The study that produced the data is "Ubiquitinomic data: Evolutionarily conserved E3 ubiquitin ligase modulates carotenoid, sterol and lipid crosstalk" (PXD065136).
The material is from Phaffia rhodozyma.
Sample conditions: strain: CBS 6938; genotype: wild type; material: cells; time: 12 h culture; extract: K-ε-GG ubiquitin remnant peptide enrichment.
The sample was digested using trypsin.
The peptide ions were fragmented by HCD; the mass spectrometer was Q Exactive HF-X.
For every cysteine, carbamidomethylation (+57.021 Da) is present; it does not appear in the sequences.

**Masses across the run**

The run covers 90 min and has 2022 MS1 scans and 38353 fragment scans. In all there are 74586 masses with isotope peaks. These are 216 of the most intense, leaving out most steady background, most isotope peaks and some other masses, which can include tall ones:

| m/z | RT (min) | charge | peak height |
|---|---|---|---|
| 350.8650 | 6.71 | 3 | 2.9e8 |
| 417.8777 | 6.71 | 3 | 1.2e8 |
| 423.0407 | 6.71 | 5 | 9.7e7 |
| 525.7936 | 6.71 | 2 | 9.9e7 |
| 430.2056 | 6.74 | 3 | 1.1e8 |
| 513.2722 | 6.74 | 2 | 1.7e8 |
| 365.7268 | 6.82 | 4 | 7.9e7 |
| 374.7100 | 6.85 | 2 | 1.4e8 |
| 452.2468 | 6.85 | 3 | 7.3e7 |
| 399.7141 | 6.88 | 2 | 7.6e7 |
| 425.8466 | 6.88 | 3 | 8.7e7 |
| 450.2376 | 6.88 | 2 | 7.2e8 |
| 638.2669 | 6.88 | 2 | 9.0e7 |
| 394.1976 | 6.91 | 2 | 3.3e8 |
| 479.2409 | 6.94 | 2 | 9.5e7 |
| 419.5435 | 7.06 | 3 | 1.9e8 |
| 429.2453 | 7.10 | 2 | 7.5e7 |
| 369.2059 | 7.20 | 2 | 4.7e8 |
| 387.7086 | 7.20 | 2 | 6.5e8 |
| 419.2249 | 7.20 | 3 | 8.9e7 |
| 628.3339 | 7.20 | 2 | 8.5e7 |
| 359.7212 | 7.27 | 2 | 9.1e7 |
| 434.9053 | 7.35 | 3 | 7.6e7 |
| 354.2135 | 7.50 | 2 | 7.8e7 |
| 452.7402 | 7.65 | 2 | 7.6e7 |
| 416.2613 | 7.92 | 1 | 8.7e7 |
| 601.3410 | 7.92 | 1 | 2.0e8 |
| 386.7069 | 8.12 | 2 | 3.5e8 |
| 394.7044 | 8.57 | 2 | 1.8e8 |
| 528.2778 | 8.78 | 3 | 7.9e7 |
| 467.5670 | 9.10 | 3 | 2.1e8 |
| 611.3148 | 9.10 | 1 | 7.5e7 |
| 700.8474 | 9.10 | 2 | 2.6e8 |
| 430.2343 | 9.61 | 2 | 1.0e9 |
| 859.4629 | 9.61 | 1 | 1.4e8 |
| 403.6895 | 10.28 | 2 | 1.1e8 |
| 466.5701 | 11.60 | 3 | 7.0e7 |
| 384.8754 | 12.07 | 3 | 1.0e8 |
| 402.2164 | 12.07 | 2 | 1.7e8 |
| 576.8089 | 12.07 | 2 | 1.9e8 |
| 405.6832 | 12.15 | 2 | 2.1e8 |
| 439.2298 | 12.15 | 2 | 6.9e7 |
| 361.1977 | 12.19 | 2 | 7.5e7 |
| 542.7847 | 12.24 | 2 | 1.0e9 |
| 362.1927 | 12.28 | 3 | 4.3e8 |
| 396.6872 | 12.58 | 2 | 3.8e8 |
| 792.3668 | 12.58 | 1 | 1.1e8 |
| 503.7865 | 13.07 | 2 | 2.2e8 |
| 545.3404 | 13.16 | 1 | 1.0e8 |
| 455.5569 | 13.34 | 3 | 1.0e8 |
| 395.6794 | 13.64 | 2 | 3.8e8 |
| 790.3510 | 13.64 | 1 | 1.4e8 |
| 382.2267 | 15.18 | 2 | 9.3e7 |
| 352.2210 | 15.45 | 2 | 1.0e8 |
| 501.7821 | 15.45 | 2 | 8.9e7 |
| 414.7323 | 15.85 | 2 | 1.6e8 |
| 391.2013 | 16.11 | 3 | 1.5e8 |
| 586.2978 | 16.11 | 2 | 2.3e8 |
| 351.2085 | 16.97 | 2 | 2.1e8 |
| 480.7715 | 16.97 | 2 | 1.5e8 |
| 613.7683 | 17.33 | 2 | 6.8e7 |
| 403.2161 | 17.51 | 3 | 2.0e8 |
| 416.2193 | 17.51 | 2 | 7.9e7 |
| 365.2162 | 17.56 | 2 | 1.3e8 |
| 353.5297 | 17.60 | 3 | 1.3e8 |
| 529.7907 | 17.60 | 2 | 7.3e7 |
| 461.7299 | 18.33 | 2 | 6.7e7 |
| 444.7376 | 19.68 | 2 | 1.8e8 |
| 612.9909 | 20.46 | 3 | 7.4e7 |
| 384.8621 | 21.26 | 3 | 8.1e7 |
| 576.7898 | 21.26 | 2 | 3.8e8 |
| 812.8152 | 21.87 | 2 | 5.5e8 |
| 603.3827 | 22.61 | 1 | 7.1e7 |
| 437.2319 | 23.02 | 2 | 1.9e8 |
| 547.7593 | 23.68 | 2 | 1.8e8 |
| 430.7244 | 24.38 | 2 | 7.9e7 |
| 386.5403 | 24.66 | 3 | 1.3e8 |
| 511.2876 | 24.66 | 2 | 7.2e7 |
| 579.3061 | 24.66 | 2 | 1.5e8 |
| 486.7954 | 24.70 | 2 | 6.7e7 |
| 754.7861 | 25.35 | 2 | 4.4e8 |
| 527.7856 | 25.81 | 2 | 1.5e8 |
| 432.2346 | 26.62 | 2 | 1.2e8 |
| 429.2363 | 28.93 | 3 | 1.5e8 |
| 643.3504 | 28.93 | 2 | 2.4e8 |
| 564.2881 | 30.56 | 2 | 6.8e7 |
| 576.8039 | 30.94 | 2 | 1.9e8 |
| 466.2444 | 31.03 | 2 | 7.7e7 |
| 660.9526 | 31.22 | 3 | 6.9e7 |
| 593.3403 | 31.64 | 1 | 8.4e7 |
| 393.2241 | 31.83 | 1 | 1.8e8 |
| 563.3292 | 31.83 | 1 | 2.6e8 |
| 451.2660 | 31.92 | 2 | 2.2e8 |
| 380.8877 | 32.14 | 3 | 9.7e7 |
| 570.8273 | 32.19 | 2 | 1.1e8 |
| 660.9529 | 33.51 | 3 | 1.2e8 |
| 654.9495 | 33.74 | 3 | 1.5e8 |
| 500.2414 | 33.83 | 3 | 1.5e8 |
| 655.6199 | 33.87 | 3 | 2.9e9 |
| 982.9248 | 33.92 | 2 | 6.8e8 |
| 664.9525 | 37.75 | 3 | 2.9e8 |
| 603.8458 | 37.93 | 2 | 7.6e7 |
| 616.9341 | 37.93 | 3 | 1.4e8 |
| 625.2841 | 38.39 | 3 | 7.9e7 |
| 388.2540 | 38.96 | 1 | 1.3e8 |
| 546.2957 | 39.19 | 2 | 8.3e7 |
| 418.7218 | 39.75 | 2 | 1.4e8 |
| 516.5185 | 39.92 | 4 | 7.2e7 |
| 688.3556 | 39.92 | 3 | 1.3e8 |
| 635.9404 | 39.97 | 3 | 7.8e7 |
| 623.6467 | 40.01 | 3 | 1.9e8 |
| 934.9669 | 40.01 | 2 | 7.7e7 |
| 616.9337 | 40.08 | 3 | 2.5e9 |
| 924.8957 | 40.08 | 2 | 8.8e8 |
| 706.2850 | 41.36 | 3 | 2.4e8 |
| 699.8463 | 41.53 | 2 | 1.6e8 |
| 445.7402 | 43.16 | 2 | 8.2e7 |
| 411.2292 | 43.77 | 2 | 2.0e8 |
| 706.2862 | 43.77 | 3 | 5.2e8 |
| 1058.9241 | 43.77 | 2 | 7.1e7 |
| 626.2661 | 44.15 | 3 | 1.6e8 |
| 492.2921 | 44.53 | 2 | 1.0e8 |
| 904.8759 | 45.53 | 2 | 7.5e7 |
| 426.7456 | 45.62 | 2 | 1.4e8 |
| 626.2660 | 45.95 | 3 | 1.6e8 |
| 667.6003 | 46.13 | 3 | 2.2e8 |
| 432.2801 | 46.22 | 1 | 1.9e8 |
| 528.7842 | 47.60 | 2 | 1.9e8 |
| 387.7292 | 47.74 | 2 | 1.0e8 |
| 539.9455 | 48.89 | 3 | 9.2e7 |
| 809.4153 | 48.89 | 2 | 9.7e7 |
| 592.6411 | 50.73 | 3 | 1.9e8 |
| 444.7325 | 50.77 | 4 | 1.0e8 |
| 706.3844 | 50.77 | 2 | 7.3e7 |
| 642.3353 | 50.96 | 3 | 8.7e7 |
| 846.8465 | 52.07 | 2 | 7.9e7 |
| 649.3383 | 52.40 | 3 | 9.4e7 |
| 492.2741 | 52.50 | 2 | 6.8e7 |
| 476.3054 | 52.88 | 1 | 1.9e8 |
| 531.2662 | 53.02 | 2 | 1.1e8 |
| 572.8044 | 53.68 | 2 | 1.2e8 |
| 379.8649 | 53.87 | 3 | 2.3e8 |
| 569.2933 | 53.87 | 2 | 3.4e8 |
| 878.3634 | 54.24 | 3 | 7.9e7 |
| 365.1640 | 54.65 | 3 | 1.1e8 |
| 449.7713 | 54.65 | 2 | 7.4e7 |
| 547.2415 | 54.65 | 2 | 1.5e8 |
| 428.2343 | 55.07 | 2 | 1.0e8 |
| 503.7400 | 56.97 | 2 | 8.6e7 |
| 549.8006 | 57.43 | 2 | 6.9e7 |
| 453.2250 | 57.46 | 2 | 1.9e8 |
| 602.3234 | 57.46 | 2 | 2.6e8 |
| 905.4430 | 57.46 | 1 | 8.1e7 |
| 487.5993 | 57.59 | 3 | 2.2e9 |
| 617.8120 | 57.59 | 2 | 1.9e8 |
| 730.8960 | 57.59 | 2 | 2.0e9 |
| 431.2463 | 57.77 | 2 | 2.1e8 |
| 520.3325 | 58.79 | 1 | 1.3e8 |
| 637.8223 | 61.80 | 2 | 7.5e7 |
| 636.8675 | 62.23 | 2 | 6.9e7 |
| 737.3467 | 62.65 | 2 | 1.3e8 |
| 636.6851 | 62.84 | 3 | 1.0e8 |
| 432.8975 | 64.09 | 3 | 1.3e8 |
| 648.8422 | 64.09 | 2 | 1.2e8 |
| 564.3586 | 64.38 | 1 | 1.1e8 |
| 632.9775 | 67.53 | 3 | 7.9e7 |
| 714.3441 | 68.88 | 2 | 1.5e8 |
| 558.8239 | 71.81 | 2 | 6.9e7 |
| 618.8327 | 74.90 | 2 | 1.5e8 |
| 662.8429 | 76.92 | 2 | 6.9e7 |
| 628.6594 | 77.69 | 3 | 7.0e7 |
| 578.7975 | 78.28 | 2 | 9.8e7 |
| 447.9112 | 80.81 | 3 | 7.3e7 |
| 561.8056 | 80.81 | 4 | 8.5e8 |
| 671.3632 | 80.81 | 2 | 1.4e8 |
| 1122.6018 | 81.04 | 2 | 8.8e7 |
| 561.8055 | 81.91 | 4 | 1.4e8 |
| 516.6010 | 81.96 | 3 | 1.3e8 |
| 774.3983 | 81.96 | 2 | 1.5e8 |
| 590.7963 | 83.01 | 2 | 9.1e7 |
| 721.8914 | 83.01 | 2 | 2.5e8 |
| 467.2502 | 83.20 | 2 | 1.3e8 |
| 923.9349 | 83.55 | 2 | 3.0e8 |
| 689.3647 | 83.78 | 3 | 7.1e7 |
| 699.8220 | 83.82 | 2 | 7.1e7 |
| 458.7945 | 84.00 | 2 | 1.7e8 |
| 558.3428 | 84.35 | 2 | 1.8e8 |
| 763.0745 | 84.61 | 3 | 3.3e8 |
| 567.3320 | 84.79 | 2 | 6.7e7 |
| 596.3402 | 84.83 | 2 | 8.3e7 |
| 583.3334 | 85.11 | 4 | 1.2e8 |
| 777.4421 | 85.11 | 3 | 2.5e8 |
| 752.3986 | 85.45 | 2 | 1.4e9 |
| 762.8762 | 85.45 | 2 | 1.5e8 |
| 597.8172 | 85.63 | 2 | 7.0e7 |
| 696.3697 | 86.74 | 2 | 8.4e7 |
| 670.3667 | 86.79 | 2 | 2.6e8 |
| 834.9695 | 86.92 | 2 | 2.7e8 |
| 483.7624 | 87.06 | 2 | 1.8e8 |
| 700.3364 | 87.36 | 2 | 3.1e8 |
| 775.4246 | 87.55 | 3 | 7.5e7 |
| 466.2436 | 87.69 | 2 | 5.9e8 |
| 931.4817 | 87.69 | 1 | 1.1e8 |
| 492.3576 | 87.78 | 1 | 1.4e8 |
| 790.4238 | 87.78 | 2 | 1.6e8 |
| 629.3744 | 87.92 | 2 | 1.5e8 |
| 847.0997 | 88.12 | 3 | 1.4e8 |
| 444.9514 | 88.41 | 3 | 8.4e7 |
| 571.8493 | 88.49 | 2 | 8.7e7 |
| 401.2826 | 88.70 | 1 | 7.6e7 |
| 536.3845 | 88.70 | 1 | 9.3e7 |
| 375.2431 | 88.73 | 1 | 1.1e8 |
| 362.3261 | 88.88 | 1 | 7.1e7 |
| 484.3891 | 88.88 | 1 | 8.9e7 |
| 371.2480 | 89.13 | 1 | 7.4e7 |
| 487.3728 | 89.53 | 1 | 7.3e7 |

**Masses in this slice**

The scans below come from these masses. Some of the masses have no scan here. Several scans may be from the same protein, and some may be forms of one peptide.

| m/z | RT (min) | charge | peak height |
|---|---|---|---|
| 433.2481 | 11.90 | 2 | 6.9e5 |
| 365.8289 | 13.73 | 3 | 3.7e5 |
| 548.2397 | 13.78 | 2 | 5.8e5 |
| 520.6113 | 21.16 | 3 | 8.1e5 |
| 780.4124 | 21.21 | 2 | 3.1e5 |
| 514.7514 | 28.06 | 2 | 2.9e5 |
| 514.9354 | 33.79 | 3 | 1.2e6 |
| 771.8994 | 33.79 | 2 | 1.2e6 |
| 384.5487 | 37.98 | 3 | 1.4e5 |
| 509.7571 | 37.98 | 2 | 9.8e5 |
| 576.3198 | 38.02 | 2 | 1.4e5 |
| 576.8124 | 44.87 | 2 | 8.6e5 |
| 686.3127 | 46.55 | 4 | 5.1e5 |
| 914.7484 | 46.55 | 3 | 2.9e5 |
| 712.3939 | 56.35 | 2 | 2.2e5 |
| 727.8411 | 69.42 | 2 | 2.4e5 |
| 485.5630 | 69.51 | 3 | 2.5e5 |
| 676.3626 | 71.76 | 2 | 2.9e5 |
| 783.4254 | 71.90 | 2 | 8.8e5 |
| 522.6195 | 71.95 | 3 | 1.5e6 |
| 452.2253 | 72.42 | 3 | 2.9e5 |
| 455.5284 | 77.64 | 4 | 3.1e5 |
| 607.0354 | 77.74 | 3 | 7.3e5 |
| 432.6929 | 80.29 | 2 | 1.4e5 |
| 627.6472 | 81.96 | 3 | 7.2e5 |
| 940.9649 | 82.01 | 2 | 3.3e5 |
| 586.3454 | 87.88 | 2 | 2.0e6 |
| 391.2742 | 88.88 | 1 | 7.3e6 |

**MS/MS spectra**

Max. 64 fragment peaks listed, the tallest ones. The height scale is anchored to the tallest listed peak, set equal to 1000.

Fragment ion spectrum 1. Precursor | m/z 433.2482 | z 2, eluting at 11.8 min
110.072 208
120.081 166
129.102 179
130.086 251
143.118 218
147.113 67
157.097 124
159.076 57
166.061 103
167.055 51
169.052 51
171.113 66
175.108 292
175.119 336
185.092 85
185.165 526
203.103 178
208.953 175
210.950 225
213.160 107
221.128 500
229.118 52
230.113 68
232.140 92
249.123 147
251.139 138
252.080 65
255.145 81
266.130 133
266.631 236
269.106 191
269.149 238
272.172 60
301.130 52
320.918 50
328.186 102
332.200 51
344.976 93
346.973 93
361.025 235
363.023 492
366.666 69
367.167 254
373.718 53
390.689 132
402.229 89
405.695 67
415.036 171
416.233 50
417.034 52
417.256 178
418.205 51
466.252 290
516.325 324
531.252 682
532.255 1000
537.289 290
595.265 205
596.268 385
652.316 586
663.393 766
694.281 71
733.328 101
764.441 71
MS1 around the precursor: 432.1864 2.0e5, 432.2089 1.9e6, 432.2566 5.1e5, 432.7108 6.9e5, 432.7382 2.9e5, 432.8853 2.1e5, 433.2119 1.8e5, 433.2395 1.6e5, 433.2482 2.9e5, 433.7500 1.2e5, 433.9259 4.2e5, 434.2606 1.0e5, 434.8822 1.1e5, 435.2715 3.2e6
Peak labels: none
ID: unassigned

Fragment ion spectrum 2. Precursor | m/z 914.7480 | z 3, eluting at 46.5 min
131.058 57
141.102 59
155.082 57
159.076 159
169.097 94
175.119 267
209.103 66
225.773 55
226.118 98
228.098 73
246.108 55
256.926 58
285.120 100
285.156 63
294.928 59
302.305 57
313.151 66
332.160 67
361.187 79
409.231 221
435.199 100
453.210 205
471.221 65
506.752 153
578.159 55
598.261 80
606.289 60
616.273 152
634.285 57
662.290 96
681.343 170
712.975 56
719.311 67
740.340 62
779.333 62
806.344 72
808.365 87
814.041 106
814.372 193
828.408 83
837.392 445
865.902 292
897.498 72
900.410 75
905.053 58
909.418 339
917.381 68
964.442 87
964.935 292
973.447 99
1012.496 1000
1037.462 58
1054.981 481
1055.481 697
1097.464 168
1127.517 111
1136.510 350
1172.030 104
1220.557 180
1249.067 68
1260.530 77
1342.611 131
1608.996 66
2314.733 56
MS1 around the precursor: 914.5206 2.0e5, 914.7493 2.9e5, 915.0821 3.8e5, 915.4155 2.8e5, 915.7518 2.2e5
Peak labels: 175.12 (y1 +R), 409.23 (y3 +PH), 681.34 (y6 +GSQ), 828.41 (y7 +F), 1012.50 (y9 +PS), 506.75 (y9(2+)), 1127.52 (y10 +D), 1342.61 (y12 +SQ), 740.34 (y13(2+) +H), 837.39 (y15(2+) +PP), 865.90 (y16(2+) +G), 909.42 (y17(2+) +S), 973.45 (y18(2+) +Q), 1054.98 (y19(2+) +Y), 1136.51 (y20(2+) +Y), 1172.03 (y21(2+) +A), 1220.56 (y22(2+) +P), 1249.07 (y23(2+) +G), 159.08 (b2 +TG), 246.11 (b3 +S), 471.22 (b6 +GPA), 634.29 (b7 +Y), 808.37 (b16(2+)), 900.41 (y17-H2O(2+)), 964.44 (y18-H2O(2+)), 964.94 (y18-NH3(2+)), 228.10 (b3-H2O), 285.12 (b4-H2O), 453.21 (b6-H2O), 616.27 (b7-H2O), 779.33 (b8-H2O), 606.29 (a7), 141.10 (PA-CO internal), 155.08 (GP internal), 169.10 (PA internal), 226.12 (QP internal), 313.15 (SQP internal), 332.16 (PAY internal), 662.29 (PPHSQD internal), 1055.48 (y19(2+) isotope)
ID: TGSGPAYYQSGPPHSQDPSFGSQPHR (firm)

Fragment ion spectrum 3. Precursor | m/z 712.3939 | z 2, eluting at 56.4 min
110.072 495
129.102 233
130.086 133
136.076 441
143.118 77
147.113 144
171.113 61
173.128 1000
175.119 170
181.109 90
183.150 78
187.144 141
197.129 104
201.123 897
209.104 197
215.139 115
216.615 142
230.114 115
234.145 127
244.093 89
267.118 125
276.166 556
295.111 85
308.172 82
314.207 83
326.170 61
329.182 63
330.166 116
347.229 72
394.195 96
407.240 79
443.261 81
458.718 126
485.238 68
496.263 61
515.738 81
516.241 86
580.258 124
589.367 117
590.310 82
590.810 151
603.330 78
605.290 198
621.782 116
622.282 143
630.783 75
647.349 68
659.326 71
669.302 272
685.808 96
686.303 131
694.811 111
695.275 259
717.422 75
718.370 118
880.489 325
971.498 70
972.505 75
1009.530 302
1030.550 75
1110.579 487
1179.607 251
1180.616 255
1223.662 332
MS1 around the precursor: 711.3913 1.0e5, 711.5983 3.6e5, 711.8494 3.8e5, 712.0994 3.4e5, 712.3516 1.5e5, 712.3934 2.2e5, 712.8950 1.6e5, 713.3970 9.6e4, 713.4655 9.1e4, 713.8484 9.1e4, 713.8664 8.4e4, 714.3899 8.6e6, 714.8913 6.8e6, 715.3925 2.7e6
Peak labels: 147.11 (y1 +K), 234.15 (y2 +S), 347.23 (y3 +L), 589.37 (y4 +K(+114.04)), 717.42 (y5 +Q), 880.49 (y6 +Y), 1009.53 (y7 +E), 1110.58 (y8 +T), 1223.66 (y9 +L), 201.12 (b2 +TV), 314.21 (b3 +L), 129.10 (y1-H2O), 130.09 (y1-NH3), 496.26 (y7-H2O(2+)), 603.33 (y9-H2O(2+)), 173.13 (a2), 187.14 (LT-CO internal), 197.13 (LT-H2O internal), 215.14 (LT internal), 443.26 (K(+114.04)LS internal), 647.35 (YQK(+114.04)L internal), 136.08 (immonium Y)
ID: TVLTEYQK(+114.04)LSK (firm)
Probably mixed in: HAVVHDQENETQYIPLNHLGSDQAK, charge 4, m/z 711.60; its peaks: 209.10 (b2), 308.17 (b3), 407.24 (b4), 605.29 (y6), 659.33 (b6), 718.37 (y7), 1179.61 (y11)

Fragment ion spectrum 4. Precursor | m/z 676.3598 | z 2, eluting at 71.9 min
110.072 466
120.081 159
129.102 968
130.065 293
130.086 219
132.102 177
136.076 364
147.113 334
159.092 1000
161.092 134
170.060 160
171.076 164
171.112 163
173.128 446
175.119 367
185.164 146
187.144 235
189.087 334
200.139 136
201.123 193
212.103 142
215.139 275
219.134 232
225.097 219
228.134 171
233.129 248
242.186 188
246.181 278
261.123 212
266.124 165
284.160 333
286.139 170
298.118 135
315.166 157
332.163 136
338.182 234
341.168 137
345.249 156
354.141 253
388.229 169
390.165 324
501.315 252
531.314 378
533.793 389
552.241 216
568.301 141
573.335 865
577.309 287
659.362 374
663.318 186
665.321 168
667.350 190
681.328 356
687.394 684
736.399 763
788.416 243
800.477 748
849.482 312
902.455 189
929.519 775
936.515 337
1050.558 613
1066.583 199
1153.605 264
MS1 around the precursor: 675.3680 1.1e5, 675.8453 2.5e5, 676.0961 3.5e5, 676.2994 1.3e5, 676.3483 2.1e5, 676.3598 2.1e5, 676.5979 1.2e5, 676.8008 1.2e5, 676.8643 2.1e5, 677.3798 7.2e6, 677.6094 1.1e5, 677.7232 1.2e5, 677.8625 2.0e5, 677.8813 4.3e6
Peak labels: 175.12 (y1 +R), 388.23 (y4 +AAA), 501.32 (y5 +I), 687.39 (y6 +W), 800.48 (y7 +I), 929.52 (y8 +E), 1066.58 (y9 +H), 533.79 (y9(2+)), 1153.61 (y10 +S), 577.31 (y10(2+)), 286.14 (b3 +PTS), 552.24 (b5 +HE), 665.32 (b6 +I), 568.30 (y10-H2O(2+)), 171.11 (a2), 667.35 (precursor-H2O(2+)), 354.14 (SHE internal), 110.07 (immonium H), 159.09 (immonium W)
ID: PTSHEIWIAAAR (firm)

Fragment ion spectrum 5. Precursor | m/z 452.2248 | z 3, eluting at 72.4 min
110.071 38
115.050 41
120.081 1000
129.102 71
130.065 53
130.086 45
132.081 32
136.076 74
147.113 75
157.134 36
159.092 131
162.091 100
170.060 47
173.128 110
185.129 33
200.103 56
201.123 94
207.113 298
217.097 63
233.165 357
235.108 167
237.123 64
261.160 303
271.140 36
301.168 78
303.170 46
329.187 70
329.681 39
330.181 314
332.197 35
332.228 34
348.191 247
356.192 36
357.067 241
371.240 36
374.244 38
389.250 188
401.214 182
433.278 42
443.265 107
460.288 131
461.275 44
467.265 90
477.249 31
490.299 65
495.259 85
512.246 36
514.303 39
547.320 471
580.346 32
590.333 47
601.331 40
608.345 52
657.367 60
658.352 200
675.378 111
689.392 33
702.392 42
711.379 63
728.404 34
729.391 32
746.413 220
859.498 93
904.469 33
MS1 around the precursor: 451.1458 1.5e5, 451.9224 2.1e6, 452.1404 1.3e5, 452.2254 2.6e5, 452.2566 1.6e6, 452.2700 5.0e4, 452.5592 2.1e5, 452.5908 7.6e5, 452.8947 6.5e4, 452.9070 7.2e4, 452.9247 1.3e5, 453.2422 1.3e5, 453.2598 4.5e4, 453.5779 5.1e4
Peak labels: 147.11 (y1 +K), 702.39 (y6), 904.47 (y8 +AM), 129.10 (y1-H2O), 130.09 (y1-NH3), 201.12 (y2-NH3), 110.07 (immonium H), 136.08 (immonium Y), 159.09 (immonium W)
ID: WTYAMAYHLAK (good)

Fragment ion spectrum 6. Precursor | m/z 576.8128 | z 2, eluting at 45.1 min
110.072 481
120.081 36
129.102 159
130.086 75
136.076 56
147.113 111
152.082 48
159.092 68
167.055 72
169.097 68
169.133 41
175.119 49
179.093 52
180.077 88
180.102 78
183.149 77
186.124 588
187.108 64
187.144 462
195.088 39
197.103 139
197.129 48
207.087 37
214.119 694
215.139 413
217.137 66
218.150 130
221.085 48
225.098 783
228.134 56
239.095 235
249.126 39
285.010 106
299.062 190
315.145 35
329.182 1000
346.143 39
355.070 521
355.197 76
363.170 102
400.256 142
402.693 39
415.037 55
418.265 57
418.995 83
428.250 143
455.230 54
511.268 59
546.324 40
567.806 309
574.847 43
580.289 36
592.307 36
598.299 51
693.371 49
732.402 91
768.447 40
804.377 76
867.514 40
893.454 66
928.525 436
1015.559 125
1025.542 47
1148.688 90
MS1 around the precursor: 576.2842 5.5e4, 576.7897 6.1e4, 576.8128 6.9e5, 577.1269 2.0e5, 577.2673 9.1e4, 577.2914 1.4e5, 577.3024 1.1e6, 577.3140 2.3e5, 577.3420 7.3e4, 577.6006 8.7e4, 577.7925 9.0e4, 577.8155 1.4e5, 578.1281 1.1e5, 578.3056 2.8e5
Peak labels: 147.11 (y1 +K), 218.15 (y2 +A), 418.27 (y4 +SI), 546.32 (y5 +Q), 732.40 (y6 +W), 928.53 (y8 +PV), 1015.56 (y9 +S), 225.10 (b2 +HS), 129.10 (y1-H2O), 130.09 (y1-NH3), 400.26 (y4-H2O), 207.09 (b2-H2O), 804.38 (b7-H2O), 402.69 (b7-H2O(2+)), 197.10 (a2), 567.81 (precursor-H2O(2+)), 329.18 (QSI internal), 511.27 (PVWQ internal), 598.30 (PVWQS internal), 110.07 (immonium H), 159.09 (immonium W)
ID: HSPVWQSIAK (firm)

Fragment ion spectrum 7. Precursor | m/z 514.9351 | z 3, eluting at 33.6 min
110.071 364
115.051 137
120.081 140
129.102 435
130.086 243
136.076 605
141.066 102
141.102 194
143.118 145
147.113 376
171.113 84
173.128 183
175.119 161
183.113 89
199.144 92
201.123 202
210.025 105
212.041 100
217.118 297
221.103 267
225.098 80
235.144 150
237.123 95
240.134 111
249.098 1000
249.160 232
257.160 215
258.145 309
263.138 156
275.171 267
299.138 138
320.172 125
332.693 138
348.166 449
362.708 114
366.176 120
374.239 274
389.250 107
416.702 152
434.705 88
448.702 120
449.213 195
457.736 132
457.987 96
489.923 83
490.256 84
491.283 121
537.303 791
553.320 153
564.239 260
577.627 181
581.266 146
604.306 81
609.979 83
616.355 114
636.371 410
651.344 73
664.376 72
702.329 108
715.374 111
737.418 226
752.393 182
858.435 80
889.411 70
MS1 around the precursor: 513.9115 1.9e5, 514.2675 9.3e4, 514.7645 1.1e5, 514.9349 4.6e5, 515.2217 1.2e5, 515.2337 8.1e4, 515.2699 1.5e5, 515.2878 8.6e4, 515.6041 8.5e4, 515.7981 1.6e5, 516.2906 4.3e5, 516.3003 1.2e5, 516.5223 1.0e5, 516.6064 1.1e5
Peak labels: 147.11 (y1 +K), 275.17 (y2 +Q), 374.24 (y3 +V), 537.30 (y4 +Y), 636.37 (y5 +V), 737.42 (y6 +T), 249.10 (b2 +(-17.03)-QH), 348.17 (b3 +V), 449.21 (b4 +T), 564.24 (b5 +D), 129.10 (y1-H2O), 130.09 (y1-NH3), 257.16 (y2-H2O), 258.15 (y2-NH3), 889.41 (b7-H2O), 221.10 (a2), 320.17 (a3), 173.13 (VT-CO internal), 183.11 (VT-H2O internal), 201.12 (VT internal), 235.14 (VY-CO internal), 263.14 (VY internal), 110.07 (immonium H), 136.08 (immonium Y)
ID: (-17.03)-QHVTDK(+114.04)TVYVQK (firm)

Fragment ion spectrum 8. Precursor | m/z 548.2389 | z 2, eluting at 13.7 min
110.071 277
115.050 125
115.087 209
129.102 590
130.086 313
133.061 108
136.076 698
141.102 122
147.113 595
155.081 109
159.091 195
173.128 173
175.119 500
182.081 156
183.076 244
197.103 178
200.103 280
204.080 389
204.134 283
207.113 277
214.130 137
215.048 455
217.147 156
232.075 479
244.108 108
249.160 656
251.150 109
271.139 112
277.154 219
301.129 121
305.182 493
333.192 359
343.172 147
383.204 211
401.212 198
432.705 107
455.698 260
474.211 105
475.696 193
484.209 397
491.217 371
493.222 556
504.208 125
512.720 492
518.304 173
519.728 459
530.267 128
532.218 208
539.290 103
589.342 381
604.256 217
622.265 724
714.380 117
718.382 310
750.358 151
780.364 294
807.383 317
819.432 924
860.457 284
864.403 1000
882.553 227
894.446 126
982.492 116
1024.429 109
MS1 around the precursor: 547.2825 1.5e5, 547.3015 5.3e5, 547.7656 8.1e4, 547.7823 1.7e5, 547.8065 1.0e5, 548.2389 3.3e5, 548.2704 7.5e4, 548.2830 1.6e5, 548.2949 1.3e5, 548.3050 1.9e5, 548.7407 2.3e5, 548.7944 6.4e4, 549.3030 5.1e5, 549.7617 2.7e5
Peak labels: 147.11 (y1 +K), 333.19 (y2 +W), 493.22 (y3 +C), 622.27 (y4 +E), 864.40 (y5 +K(+114.04)), 432.71 (y5(2+)), 1024.43 (y6 +C), 512.72 (y6(2+)), 232.08 (b2 +AC), 474.21 (b3 +K(+114.04)), 129.10 (y1-H2O), 130.09 (y1-NH3), 604.26 (y4-H2O), 504.21 (y6-NH3(2+)), 204.08 (a2), 532.22 (CK(+114.04)E internal), 159.09 (immonium W)
ID: ACK(+114.04)ECWK (firm)

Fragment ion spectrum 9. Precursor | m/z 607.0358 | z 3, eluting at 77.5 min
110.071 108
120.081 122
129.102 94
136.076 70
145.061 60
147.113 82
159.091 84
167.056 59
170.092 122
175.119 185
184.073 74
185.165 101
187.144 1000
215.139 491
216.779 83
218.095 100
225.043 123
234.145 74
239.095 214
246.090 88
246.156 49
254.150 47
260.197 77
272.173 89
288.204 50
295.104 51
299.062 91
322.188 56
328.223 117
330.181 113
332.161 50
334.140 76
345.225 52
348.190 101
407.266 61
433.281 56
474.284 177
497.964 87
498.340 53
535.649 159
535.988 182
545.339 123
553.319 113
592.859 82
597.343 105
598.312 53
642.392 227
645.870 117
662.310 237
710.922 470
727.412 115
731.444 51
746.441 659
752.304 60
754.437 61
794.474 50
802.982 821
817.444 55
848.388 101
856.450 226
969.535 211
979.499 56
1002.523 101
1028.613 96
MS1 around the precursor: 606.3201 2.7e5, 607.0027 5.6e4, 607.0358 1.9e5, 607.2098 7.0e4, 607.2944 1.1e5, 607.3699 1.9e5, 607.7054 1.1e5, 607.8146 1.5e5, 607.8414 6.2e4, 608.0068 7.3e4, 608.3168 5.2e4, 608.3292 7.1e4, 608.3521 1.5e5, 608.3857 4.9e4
Peak labels: 175.12 (y1 +R), 345.23 (y3 +LG), 545.34 (y5 +SI), 731.44 (y7 +SV), 1028.61 (y10 +PVT), 592.86 (y11(2+) +R), 642.39 (y12(2+) +V), 710.92 (y13(2+) +H), 746.44 (y14(2+) +A), 497.96 (y14(3+)), 802.98 (y15(2+) +L), 215.14 (b2 +TL), 328.22 (b3 +L), 794.47 (b15(2+)), 187.14 (a2), 322.19 (LAH internal), 110.07 (immonium H)
ID: TLLAHVRPVTSVSILGR (firm)
Probably mixed in: NMLENDILPR, charge 2, m/z 607.81; its peaks: 246.09 (b2), 272.17 (y2), 498.34 (y4), 727.41 (y6), 856.45 (y7), 969.54 (y8)

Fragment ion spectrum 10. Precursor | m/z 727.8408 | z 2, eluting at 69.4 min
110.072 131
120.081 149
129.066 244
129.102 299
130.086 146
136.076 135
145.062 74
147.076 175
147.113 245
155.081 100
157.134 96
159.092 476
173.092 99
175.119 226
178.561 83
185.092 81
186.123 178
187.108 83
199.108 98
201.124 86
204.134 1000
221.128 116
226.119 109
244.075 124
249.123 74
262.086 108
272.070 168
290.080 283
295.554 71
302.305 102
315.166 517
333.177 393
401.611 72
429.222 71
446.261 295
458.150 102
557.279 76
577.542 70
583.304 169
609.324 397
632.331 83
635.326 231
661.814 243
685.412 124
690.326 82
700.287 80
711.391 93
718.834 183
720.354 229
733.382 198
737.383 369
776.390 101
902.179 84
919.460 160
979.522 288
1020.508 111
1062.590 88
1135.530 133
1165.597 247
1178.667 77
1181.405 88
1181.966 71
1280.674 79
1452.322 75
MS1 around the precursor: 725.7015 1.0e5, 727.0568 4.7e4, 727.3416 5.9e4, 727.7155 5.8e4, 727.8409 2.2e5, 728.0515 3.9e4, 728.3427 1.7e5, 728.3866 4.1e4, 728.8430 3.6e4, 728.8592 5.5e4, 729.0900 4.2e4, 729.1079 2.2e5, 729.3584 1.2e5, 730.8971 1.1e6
Peak labels: 147.11 (y1 +K), 204.13 (y2 +G), 333.18 (y3 +E), 446.26 (y4 +L), 609.32 (y5 +Y), 737.38 (y6 +Q), 979.52 (y7 +K(+114.04)), 1165.60 (y8 +W), 583.30 (y8(2+)), 290.08 (b2 +EC), 129.10 (y1-H2O), 130.09 (y1-NH3), 186.12 (y2-H2O), 187.11 (y2-NH3), 315.17 (y3-H2O), 720.35 (y6-NH3), 272.07 (b2-H2O), 458.15 (b3-H2O), 700.29 (b4-H2O), 262.09 (a2), 718.83 (precursor-H2O(2+)), 429.22 (WK(+114.04) internal), 557.28 (WK(+114.04)Q internal), 136.08 (immonium Y), 159.09 (immonium W)
ID: ECWK(+114.04)QYLEGK (firm)

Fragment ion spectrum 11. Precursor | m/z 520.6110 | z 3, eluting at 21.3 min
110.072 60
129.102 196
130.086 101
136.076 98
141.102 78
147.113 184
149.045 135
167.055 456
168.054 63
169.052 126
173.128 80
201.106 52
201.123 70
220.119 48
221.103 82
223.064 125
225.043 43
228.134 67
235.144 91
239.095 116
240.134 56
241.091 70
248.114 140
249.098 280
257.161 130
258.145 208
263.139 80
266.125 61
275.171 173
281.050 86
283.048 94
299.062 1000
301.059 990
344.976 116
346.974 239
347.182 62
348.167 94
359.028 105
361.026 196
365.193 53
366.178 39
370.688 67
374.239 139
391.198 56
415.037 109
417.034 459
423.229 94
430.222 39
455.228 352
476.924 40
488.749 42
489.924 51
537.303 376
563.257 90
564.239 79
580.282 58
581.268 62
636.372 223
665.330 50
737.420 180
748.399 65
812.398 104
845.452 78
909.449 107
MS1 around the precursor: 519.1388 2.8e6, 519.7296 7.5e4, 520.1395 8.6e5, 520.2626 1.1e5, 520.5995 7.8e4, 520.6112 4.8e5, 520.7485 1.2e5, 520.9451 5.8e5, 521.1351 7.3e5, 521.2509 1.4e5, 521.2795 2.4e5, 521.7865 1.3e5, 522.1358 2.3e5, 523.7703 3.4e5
Compared with scan 7, the neutral mass is about 17.03 Da heavier. Recurring here: scan 7's y1, y2, y3, y4, y5 and y6. Shifted by that mass: scan 7's b2 to 266.13, b3 to 365.19, b5 to 581.27.
Peak labels: 147.11 (y1 +K), 275.17 (y2 +Q), 374.24 (y3 +V), 537.30 (y4 +Y), 636.37 (y5 +V), 737.42 (y6 +T), 266.13 (b2 +QH), 365.19 (b3 +V), 581.27 (b5 +TD), 129.10 (y1-H2O), 130.09 (y1-NH3), 257.16 (y2-H2O), 258.15 (y2-NH3), 248.11 (b2-H2O), 249.10 (b2-NH3), 347.18 (b3-H2O), 348.17 (b3-NH3), 563.26 (b5-H2O), 564.24 (b5-NH3), 391.20 (YVQ internal), 110.07 (immonium H), 136.08 (immonium Y)
ID: QHVTDK(+114.04)TVYVQK (firm)

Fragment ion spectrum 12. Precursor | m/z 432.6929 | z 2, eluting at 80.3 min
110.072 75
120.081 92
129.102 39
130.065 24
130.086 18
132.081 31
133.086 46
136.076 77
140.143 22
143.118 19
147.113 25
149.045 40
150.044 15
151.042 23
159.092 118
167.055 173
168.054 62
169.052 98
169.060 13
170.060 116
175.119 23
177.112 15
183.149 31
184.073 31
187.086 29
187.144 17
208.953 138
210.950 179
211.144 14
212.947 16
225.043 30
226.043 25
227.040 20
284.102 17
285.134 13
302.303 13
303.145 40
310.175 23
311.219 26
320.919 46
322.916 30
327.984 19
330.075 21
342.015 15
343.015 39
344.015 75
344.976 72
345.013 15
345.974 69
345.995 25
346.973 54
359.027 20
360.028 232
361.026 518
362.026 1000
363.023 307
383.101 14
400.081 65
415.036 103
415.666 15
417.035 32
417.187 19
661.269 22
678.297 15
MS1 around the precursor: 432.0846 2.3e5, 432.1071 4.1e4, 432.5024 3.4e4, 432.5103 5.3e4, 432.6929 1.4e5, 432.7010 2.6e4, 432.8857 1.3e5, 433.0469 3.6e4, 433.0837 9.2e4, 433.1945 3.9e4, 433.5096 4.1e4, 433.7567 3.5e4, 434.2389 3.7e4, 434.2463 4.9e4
Peak labels: none
ID: no reliable match

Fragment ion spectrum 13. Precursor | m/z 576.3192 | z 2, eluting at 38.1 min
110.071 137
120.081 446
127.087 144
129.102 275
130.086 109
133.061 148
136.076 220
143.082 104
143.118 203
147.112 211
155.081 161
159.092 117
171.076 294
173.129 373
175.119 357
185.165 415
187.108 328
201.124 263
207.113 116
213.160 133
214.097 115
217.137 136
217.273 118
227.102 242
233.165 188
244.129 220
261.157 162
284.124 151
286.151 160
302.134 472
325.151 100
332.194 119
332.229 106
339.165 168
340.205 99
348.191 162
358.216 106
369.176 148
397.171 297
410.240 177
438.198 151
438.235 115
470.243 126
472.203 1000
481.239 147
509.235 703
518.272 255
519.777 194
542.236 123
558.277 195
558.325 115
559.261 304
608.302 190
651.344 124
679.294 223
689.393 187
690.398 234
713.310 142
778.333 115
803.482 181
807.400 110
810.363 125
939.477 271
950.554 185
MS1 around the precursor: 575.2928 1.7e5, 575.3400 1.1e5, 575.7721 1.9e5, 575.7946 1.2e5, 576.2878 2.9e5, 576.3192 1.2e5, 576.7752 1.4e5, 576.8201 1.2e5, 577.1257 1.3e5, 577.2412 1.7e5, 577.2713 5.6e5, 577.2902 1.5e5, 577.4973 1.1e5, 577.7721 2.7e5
Peak labels: 147.11 (y1 +K), 261.16 (y3 +GG), 332.19 (y4 +A), 518.27 (y5 +W), 939.48 (y9), 470.24 (y9(2+)), 519.78 (y10(2+) +V), 213.16 (b2 +IV), 129.10 (y1-H2O), 130.09 (y1-NH3), 187.11 (y2-NH3), 244.13 (y3-NH3), 185.17 (a2), 110.07 (immonium H), 159.09 (immonium W)
ID: IVGNHIWAGGK (firm)

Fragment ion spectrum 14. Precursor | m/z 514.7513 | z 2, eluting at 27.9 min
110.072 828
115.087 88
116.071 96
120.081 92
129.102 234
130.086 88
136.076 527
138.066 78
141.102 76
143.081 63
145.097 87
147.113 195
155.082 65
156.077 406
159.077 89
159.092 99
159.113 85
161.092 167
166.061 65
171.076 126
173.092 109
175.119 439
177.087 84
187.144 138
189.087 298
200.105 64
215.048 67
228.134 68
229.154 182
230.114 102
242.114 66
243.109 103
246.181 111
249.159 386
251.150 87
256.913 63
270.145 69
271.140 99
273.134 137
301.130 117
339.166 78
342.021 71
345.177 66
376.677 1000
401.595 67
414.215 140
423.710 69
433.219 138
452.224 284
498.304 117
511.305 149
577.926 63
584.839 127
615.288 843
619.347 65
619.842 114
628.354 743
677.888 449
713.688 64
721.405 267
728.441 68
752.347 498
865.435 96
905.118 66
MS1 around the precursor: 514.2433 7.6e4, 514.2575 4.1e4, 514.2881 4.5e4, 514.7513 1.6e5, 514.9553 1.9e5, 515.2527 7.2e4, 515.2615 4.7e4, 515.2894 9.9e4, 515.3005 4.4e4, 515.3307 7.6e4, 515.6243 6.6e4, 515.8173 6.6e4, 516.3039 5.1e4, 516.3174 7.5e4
Peak labels: 175.12 (y1 +R), 452.22 (y3 +YN), 615.29 (y4 +Y), 752.35 (y5 +H), 376.68 (y5(2+)), 865.44 (y6 +L), 433.22 (y6(2+)), 414.22 (b3 +YLH), 249.16 (a2), 251.15 (LH internal), 273.13 (HY-CO internal), 301.13 (HY internal), 110.07 (immonium H), 136.08 (immonium Y)
ID: YLHYYNR (good)

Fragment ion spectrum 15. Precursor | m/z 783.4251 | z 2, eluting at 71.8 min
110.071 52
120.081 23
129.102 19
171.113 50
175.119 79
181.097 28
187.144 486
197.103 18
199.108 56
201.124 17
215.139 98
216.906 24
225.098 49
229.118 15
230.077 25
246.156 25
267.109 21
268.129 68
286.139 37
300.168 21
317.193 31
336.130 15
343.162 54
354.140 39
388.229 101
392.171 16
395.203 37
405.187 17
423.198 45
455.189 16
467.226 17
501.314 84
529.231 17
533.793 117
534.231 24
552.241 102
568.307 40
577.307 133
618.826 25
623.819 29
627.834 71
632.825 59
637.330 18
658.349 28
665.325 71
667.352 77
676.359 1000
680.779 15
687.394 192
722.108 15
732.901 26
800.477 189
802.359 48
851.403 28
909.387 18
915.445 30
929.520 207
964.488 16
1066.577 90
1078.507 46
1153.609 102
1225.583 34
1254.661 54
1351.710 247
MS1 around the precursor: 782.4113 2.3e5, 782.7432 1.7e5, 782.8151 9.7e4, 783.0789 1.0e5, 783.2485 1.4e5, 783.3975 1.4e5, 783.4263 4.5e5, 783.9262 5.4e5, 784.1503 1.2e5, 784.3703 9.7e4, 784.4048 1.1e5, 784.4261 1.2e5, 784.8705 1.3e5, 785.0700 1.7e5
Against scan 4, this peptide measures about 214.13 Da heavier. The peaks in common include scan 4's y5, y6, y7, y8, y9, y9(2+), y10 and y10(2+).
Peak labels: 175.12 (y1 +R), 246.16 (y2 +A), 317.19 (y3 +A), 388.23 (y4 +A), 501.31 (y5 +I), 687.39 (y6 +W), 800.48 (y7 +I), 929.52 (y8 +E), 1066.58 (y9 +H), 533.79 (y9(2+)), 1153.61 (y10 +S), 577.31 (y10(2+)), 1254.66 (y11 +T), 627.83 (y11(2+)), 1351.71 (y12 +P), 676.36 (y12(2+)), 732.90 (y13(2+) +I), 215.14 (b2 +TI), 637.33 (b6), 300.17 (y3-NH3), 568.31 (y10-H2O(2+)), 618.83 (y11-H2O(2+)), 667.35 (y12-H2O(2+)), 187.14 (a2), 171.11 (PT-CO internal), 181.10 (PT-H2O internal), 197.10 (SH-CO internal), 199.11 (PT internal), 225.10 (SH internal), 267.11 (HE internal), 268.13 (PTS-H2O internal), 286.14 (PTS internal), 336.13 (SHE-H2O internal), 354.14 (SHE internal), 423.20 (PTSH internal), 455.19 (TSHE internal), 467.23 (SHEI internal), 552.24 (PTSHE internal), 665.33 (PTSHEI internal), 110.07 (immonium H)
ID: TIPTSHEIWIAAAR (firm)

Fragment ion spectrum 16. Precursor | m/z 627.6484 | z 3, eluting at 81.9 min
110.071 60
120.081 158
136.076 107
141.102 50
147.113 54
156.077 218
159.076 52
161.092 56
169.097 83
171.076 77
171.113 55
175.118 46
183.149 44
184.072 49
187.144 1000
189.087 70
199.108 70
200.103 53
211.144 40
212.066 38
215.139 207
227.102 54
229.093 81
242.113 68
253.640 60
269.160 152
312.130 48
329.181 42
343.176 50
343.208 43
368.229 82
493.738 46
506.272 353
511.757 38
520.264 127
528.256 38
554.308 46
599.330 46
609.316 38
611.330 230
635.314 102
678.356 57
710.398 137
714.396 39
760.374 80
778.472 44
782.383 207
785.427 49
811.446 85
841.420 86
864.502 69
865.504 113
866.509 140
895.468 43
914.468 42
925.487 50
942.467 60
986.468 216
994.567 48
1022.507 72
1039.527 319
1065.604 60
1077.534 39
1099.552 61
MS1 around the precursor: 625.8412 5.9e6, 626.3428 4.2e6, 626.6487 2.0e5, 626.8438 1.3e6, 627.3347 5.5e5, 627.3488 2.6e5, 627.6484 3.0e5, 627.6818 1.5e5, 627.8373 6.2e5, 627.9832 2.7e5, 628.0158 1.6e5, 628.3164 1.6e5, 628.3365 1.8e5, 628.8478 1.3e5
Peak labels: 175.12 (y1 +R), 506.27 (y4 +PFS), 253.64 (y4(2+)), 635.31 (y5 +E), 782.38 (y6 +F), 895.47 (y7 +I), 159.08 (b2 +TG), 760.37 (b7), 986.47 (b9 +PE), 493.74 (b9(2+)), 1099.55 (b10 +I), 120.08 (immonium F), 136.08 (immonium Y)
ID: TGNYRPAPEIFEPFSR (good)

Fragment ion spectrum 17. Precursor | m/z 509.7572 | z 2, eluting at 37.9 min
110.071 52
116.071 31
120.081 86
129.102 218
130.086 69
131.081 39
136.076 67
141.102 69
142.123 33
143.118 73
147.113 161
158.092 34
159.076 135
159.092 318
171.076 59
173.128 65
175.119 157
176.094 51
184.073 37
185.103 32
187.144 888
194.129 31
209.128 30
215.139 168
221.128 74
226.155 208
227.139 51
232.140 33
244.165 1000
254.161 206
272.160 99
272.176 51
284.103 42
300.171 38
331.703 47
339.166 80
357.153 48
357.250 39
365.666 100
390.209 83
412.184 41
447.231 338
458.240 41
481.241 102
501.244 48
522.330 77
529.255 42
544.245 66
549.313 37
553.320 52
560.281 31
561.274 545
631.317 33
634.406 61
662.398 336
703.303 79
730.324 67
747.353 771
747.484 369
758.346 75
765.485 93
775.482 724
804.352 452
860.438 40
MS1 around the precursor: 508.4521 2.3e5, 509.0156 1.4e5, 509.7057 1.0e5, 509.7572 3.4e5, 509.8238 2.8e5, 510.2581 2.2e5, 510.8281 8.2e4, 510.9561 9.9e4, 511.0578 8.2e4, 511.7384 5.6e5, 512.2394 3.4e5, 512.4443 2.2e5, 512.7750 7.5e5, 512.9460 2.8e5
Peak labels: 175.12 (y1 +R), 232.14 (y2 +G), 390.21 (y4 +GT), 447.23 (y5 +G), 561.27 (y6 +N), 747.35 (y7 +W), 860.44 (y8 +I), 159.08 (b2 +TG), 272.16 (b3 +I), 458.24 (b4 +W), 158.09 (y1-NH3), 544.25 (y6-NH3), 730.32 (y7-NH3), 365.67 (y7-NH3(2+)), 131.08 (a2), 244.17 (a3), 501.24 (precursor-NH3(2+)), 272.18 (IW-CO internal), 300.17 (IW internal), 159.09 (immonium W)
ID: TGIWNGGTGR (firm)

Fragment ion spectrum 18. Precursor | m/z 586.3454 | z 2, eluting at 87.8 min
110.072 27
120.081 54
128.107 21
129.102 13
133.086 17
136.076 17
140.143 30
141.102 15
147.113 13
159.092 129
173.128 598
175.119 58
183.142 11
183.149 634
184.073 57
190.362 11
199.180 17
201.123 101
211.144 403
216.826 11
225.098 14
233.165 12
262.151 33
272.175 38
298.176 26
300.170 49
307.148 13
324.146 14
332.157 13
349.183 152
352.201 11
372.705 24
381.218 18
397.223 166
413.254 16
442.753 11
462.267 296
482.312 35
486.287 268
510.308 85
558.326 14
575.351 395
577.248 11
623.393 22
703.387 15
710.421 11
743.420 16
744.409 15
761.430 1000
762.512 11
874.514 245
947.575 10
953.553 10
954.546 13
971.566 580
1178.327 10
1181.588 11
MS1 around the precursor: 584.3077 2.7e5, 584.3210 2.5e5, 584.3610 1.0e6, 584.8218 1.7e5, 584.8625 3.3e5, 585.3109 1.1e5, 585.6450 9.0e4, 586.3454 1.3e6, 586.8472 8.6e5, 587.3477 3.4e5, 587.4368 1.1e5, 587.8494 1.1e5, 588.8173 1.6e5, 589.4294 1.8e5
Peak labels: 175.12 (y1 +R), 262.15 (y2 +S), 349.18 (y3 +S), 462.27 (y4 +L), 575.35 (y5 +L), 761.43 (y6 +W), 381.22 (y6(2+)), 874.51 (y7 +L), 971.57 (y8 +P), 486.29 (y8(2+)), 201.12 (b2 +SI), 298.18 (b3 +P), 710.42 (b6 +LWL), 332.16 (y3-NH3), 558.33 (y5-NH3), 743.42 (y6-H2O), 744.41 (y6-NH3), 372.71 (y6-NH3(2+)), 953.55 (y8-H2O), 954.55 (y8-NH3), 173.13 (a2), 183.15 (IP-CO internal), 211.14 (IP internal), 272.18 (LW-CO internal), 300.17 (LW internal), 397.22 (PLW internal), 413.25 (LWL internal), 510.31 (IPLW internal), 623.39 (PLWLL internal), 159.09 (immonium W)
ID: SIPLWLLSSR (firm)

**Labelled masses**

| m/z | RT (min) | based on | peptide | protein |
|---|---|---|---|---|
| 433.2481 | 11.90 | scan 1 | unknown | - |
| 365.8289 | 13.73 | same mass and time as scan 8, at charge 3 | ACK(+114.04)ECWK | RBR-type E3 ubiquitin transferase (A0A0F7SPN5) |
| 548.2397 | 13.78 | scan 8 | ACK(+114.04)ECWK | RBR-type E3 ubiquitin transferase (A0A0F7SPN5) |
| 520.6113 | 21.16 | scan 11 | QHVTDK(+114.04)TVYVQK | RBR-type E3 ubiquitin transferase (A0A0F7SPN5) |
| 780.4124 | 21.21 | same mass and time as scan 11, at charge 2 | QHVTDK(+114.04)TVYVQK | RBR-type E3 ubiquitin transferase (A0A0F7SPN5) |
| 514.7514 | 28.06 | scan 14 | YLHYYNR | RBR-type E3 ubiquitin transferase (A0A0F7SPN5) |
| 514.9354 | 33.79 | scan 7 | (-17.03)-QHVTDK(+114.04)TVYVQK | RBR-type E3 ubiquitin transferase (A0A0F7SPN5) |
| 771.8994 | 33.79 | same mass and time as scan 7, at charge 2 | (-17.03)-QHVTDK(+114.04)TVYVQK | RBR-type E3 ubiquitin transferase (A0A0F7SPN5) |
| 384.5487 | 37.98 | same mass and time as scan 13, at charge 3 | IVGNHIWAGGK | WD40 repeat-containing protein (A0A0F7SEN4) |
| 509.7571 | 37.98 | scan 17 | TGIWNGGTGR | mRNA-binding protein Encore (A0A0F7SI62) |
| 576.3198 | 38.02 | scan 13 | IVGNHIWAGGK | WD40 repeat-containing protein (A0A0F7SEN4) |
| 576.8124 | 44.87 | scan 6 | HSPVWQSIAK | Pre-mrna splicing factor prp1 (A0A0F7SP23) |
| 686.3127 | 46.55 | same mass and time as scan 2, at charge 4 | TGSGPAYYQSGPPHSQDPSFGSQPHR | mRNA-binding protein Encore (A0A0F7SI62) |
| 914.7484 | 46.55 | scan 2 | TGSGPAYYQSGPPHSQDPSFGSQPHR | mRNA-binding protein Encore (A0A0F7SI62) |
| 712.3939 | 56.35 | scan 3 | TVLTEYQK(+114.04)LSK | Rho GTPase activation protein (A0A0F7SG21) |
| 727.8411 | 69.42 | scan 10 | ECWK(+114.04)QYLEGK | RBR-type E3 ubiquitin transferase (A0A0F7SPN5) |
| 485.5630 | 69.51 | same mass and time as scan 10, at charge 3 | ECWK(+114.04)QYLEGK | RBR-type E3 ubiquitin transferase (A0A0F7SPN5) |
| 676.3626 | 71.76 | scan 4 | PTSHEIWIAAAR | Pre-mrna splicing factor prp1 (A0A0F7SP23) |
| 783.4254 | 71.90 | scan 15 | TIPTSHEIWIAAAR | Pre-mrna splicing factor prp1 (A0A0F7SP23) |
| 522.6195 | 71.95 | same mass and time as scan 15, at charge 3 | TIPTSHEIWIAAAR | Pre-mrna splicing factor prp1 (A0A0F7SP23) |
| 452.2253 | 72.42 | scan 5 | WTYAMAYHLAK | RBR-type E3 ubiquitin transferase (A0A0F7SPN5) |
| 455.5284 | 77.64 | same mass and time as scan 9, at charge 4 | TLLAHVRPVTSVSILGR | WD40 repeat-containing protein (A0A0F7SEN4) |
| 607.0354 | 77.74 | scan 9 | TLLAHVRPVTSVSILGR | WD40 repeat-containing protein (A0A0F7SEN4) |
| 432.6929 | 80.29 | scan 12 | unknown | - |
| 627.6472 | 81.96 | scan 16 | TGNYRPAPEIFEPFSR | Rho GTPase activation protein (A0A0F7SG21) |
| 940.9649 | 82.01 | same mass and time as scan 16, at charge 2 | TGNYRPAPEIFEPFSR | Rho GTPase activation protein (A0A0F7SG21) |
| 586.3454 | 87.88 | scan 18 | SIPLWLLSSR | Pre-mrna splicing factor prp1 (A0A0F7SP23) |
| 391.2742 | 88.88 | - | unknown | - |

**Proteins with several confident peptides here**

- Scans 2 and 17: 2 peptides of mRNA-binding protein Encore (A0A0F7SI62, Phaffia rhodozyma). These scans cover residues 666-691 and 902-911 of its 1158 residues.
- Scans 3 and 16: 2 peptides of Rho GTPase activation protein (A0A0F7SG21, Phaffia rhodozyma). These scans cover residues 483-493 and 528-543 of its 1113 residues.
- Scans 4, 6, 15 and 18: 4 peptides of Pre-mrna splicing factor prp1 (A0A0F7SP23, Phaffia rhodozyma). These scans cover residues 438-451, 721-730 and 887-896 of its 917 residues.
- Scans 5, 7, 8, 10, 11 and 14: 5 peptides of RBR-type E3 ubiquitin transferase (A0A0F7SPN5, Phaffia rhodozyma). These scans cover residues 218-230, 430-436, 491-501 and 540-551 of its 2153 residues.
- Scans 9 and 13: 2 peptides of WD40 repeat-containing protein (A0A0F7SEN4, Phaffia rhodozyma). These scans cover residues 196-212 and 444-454 of its 460 residues.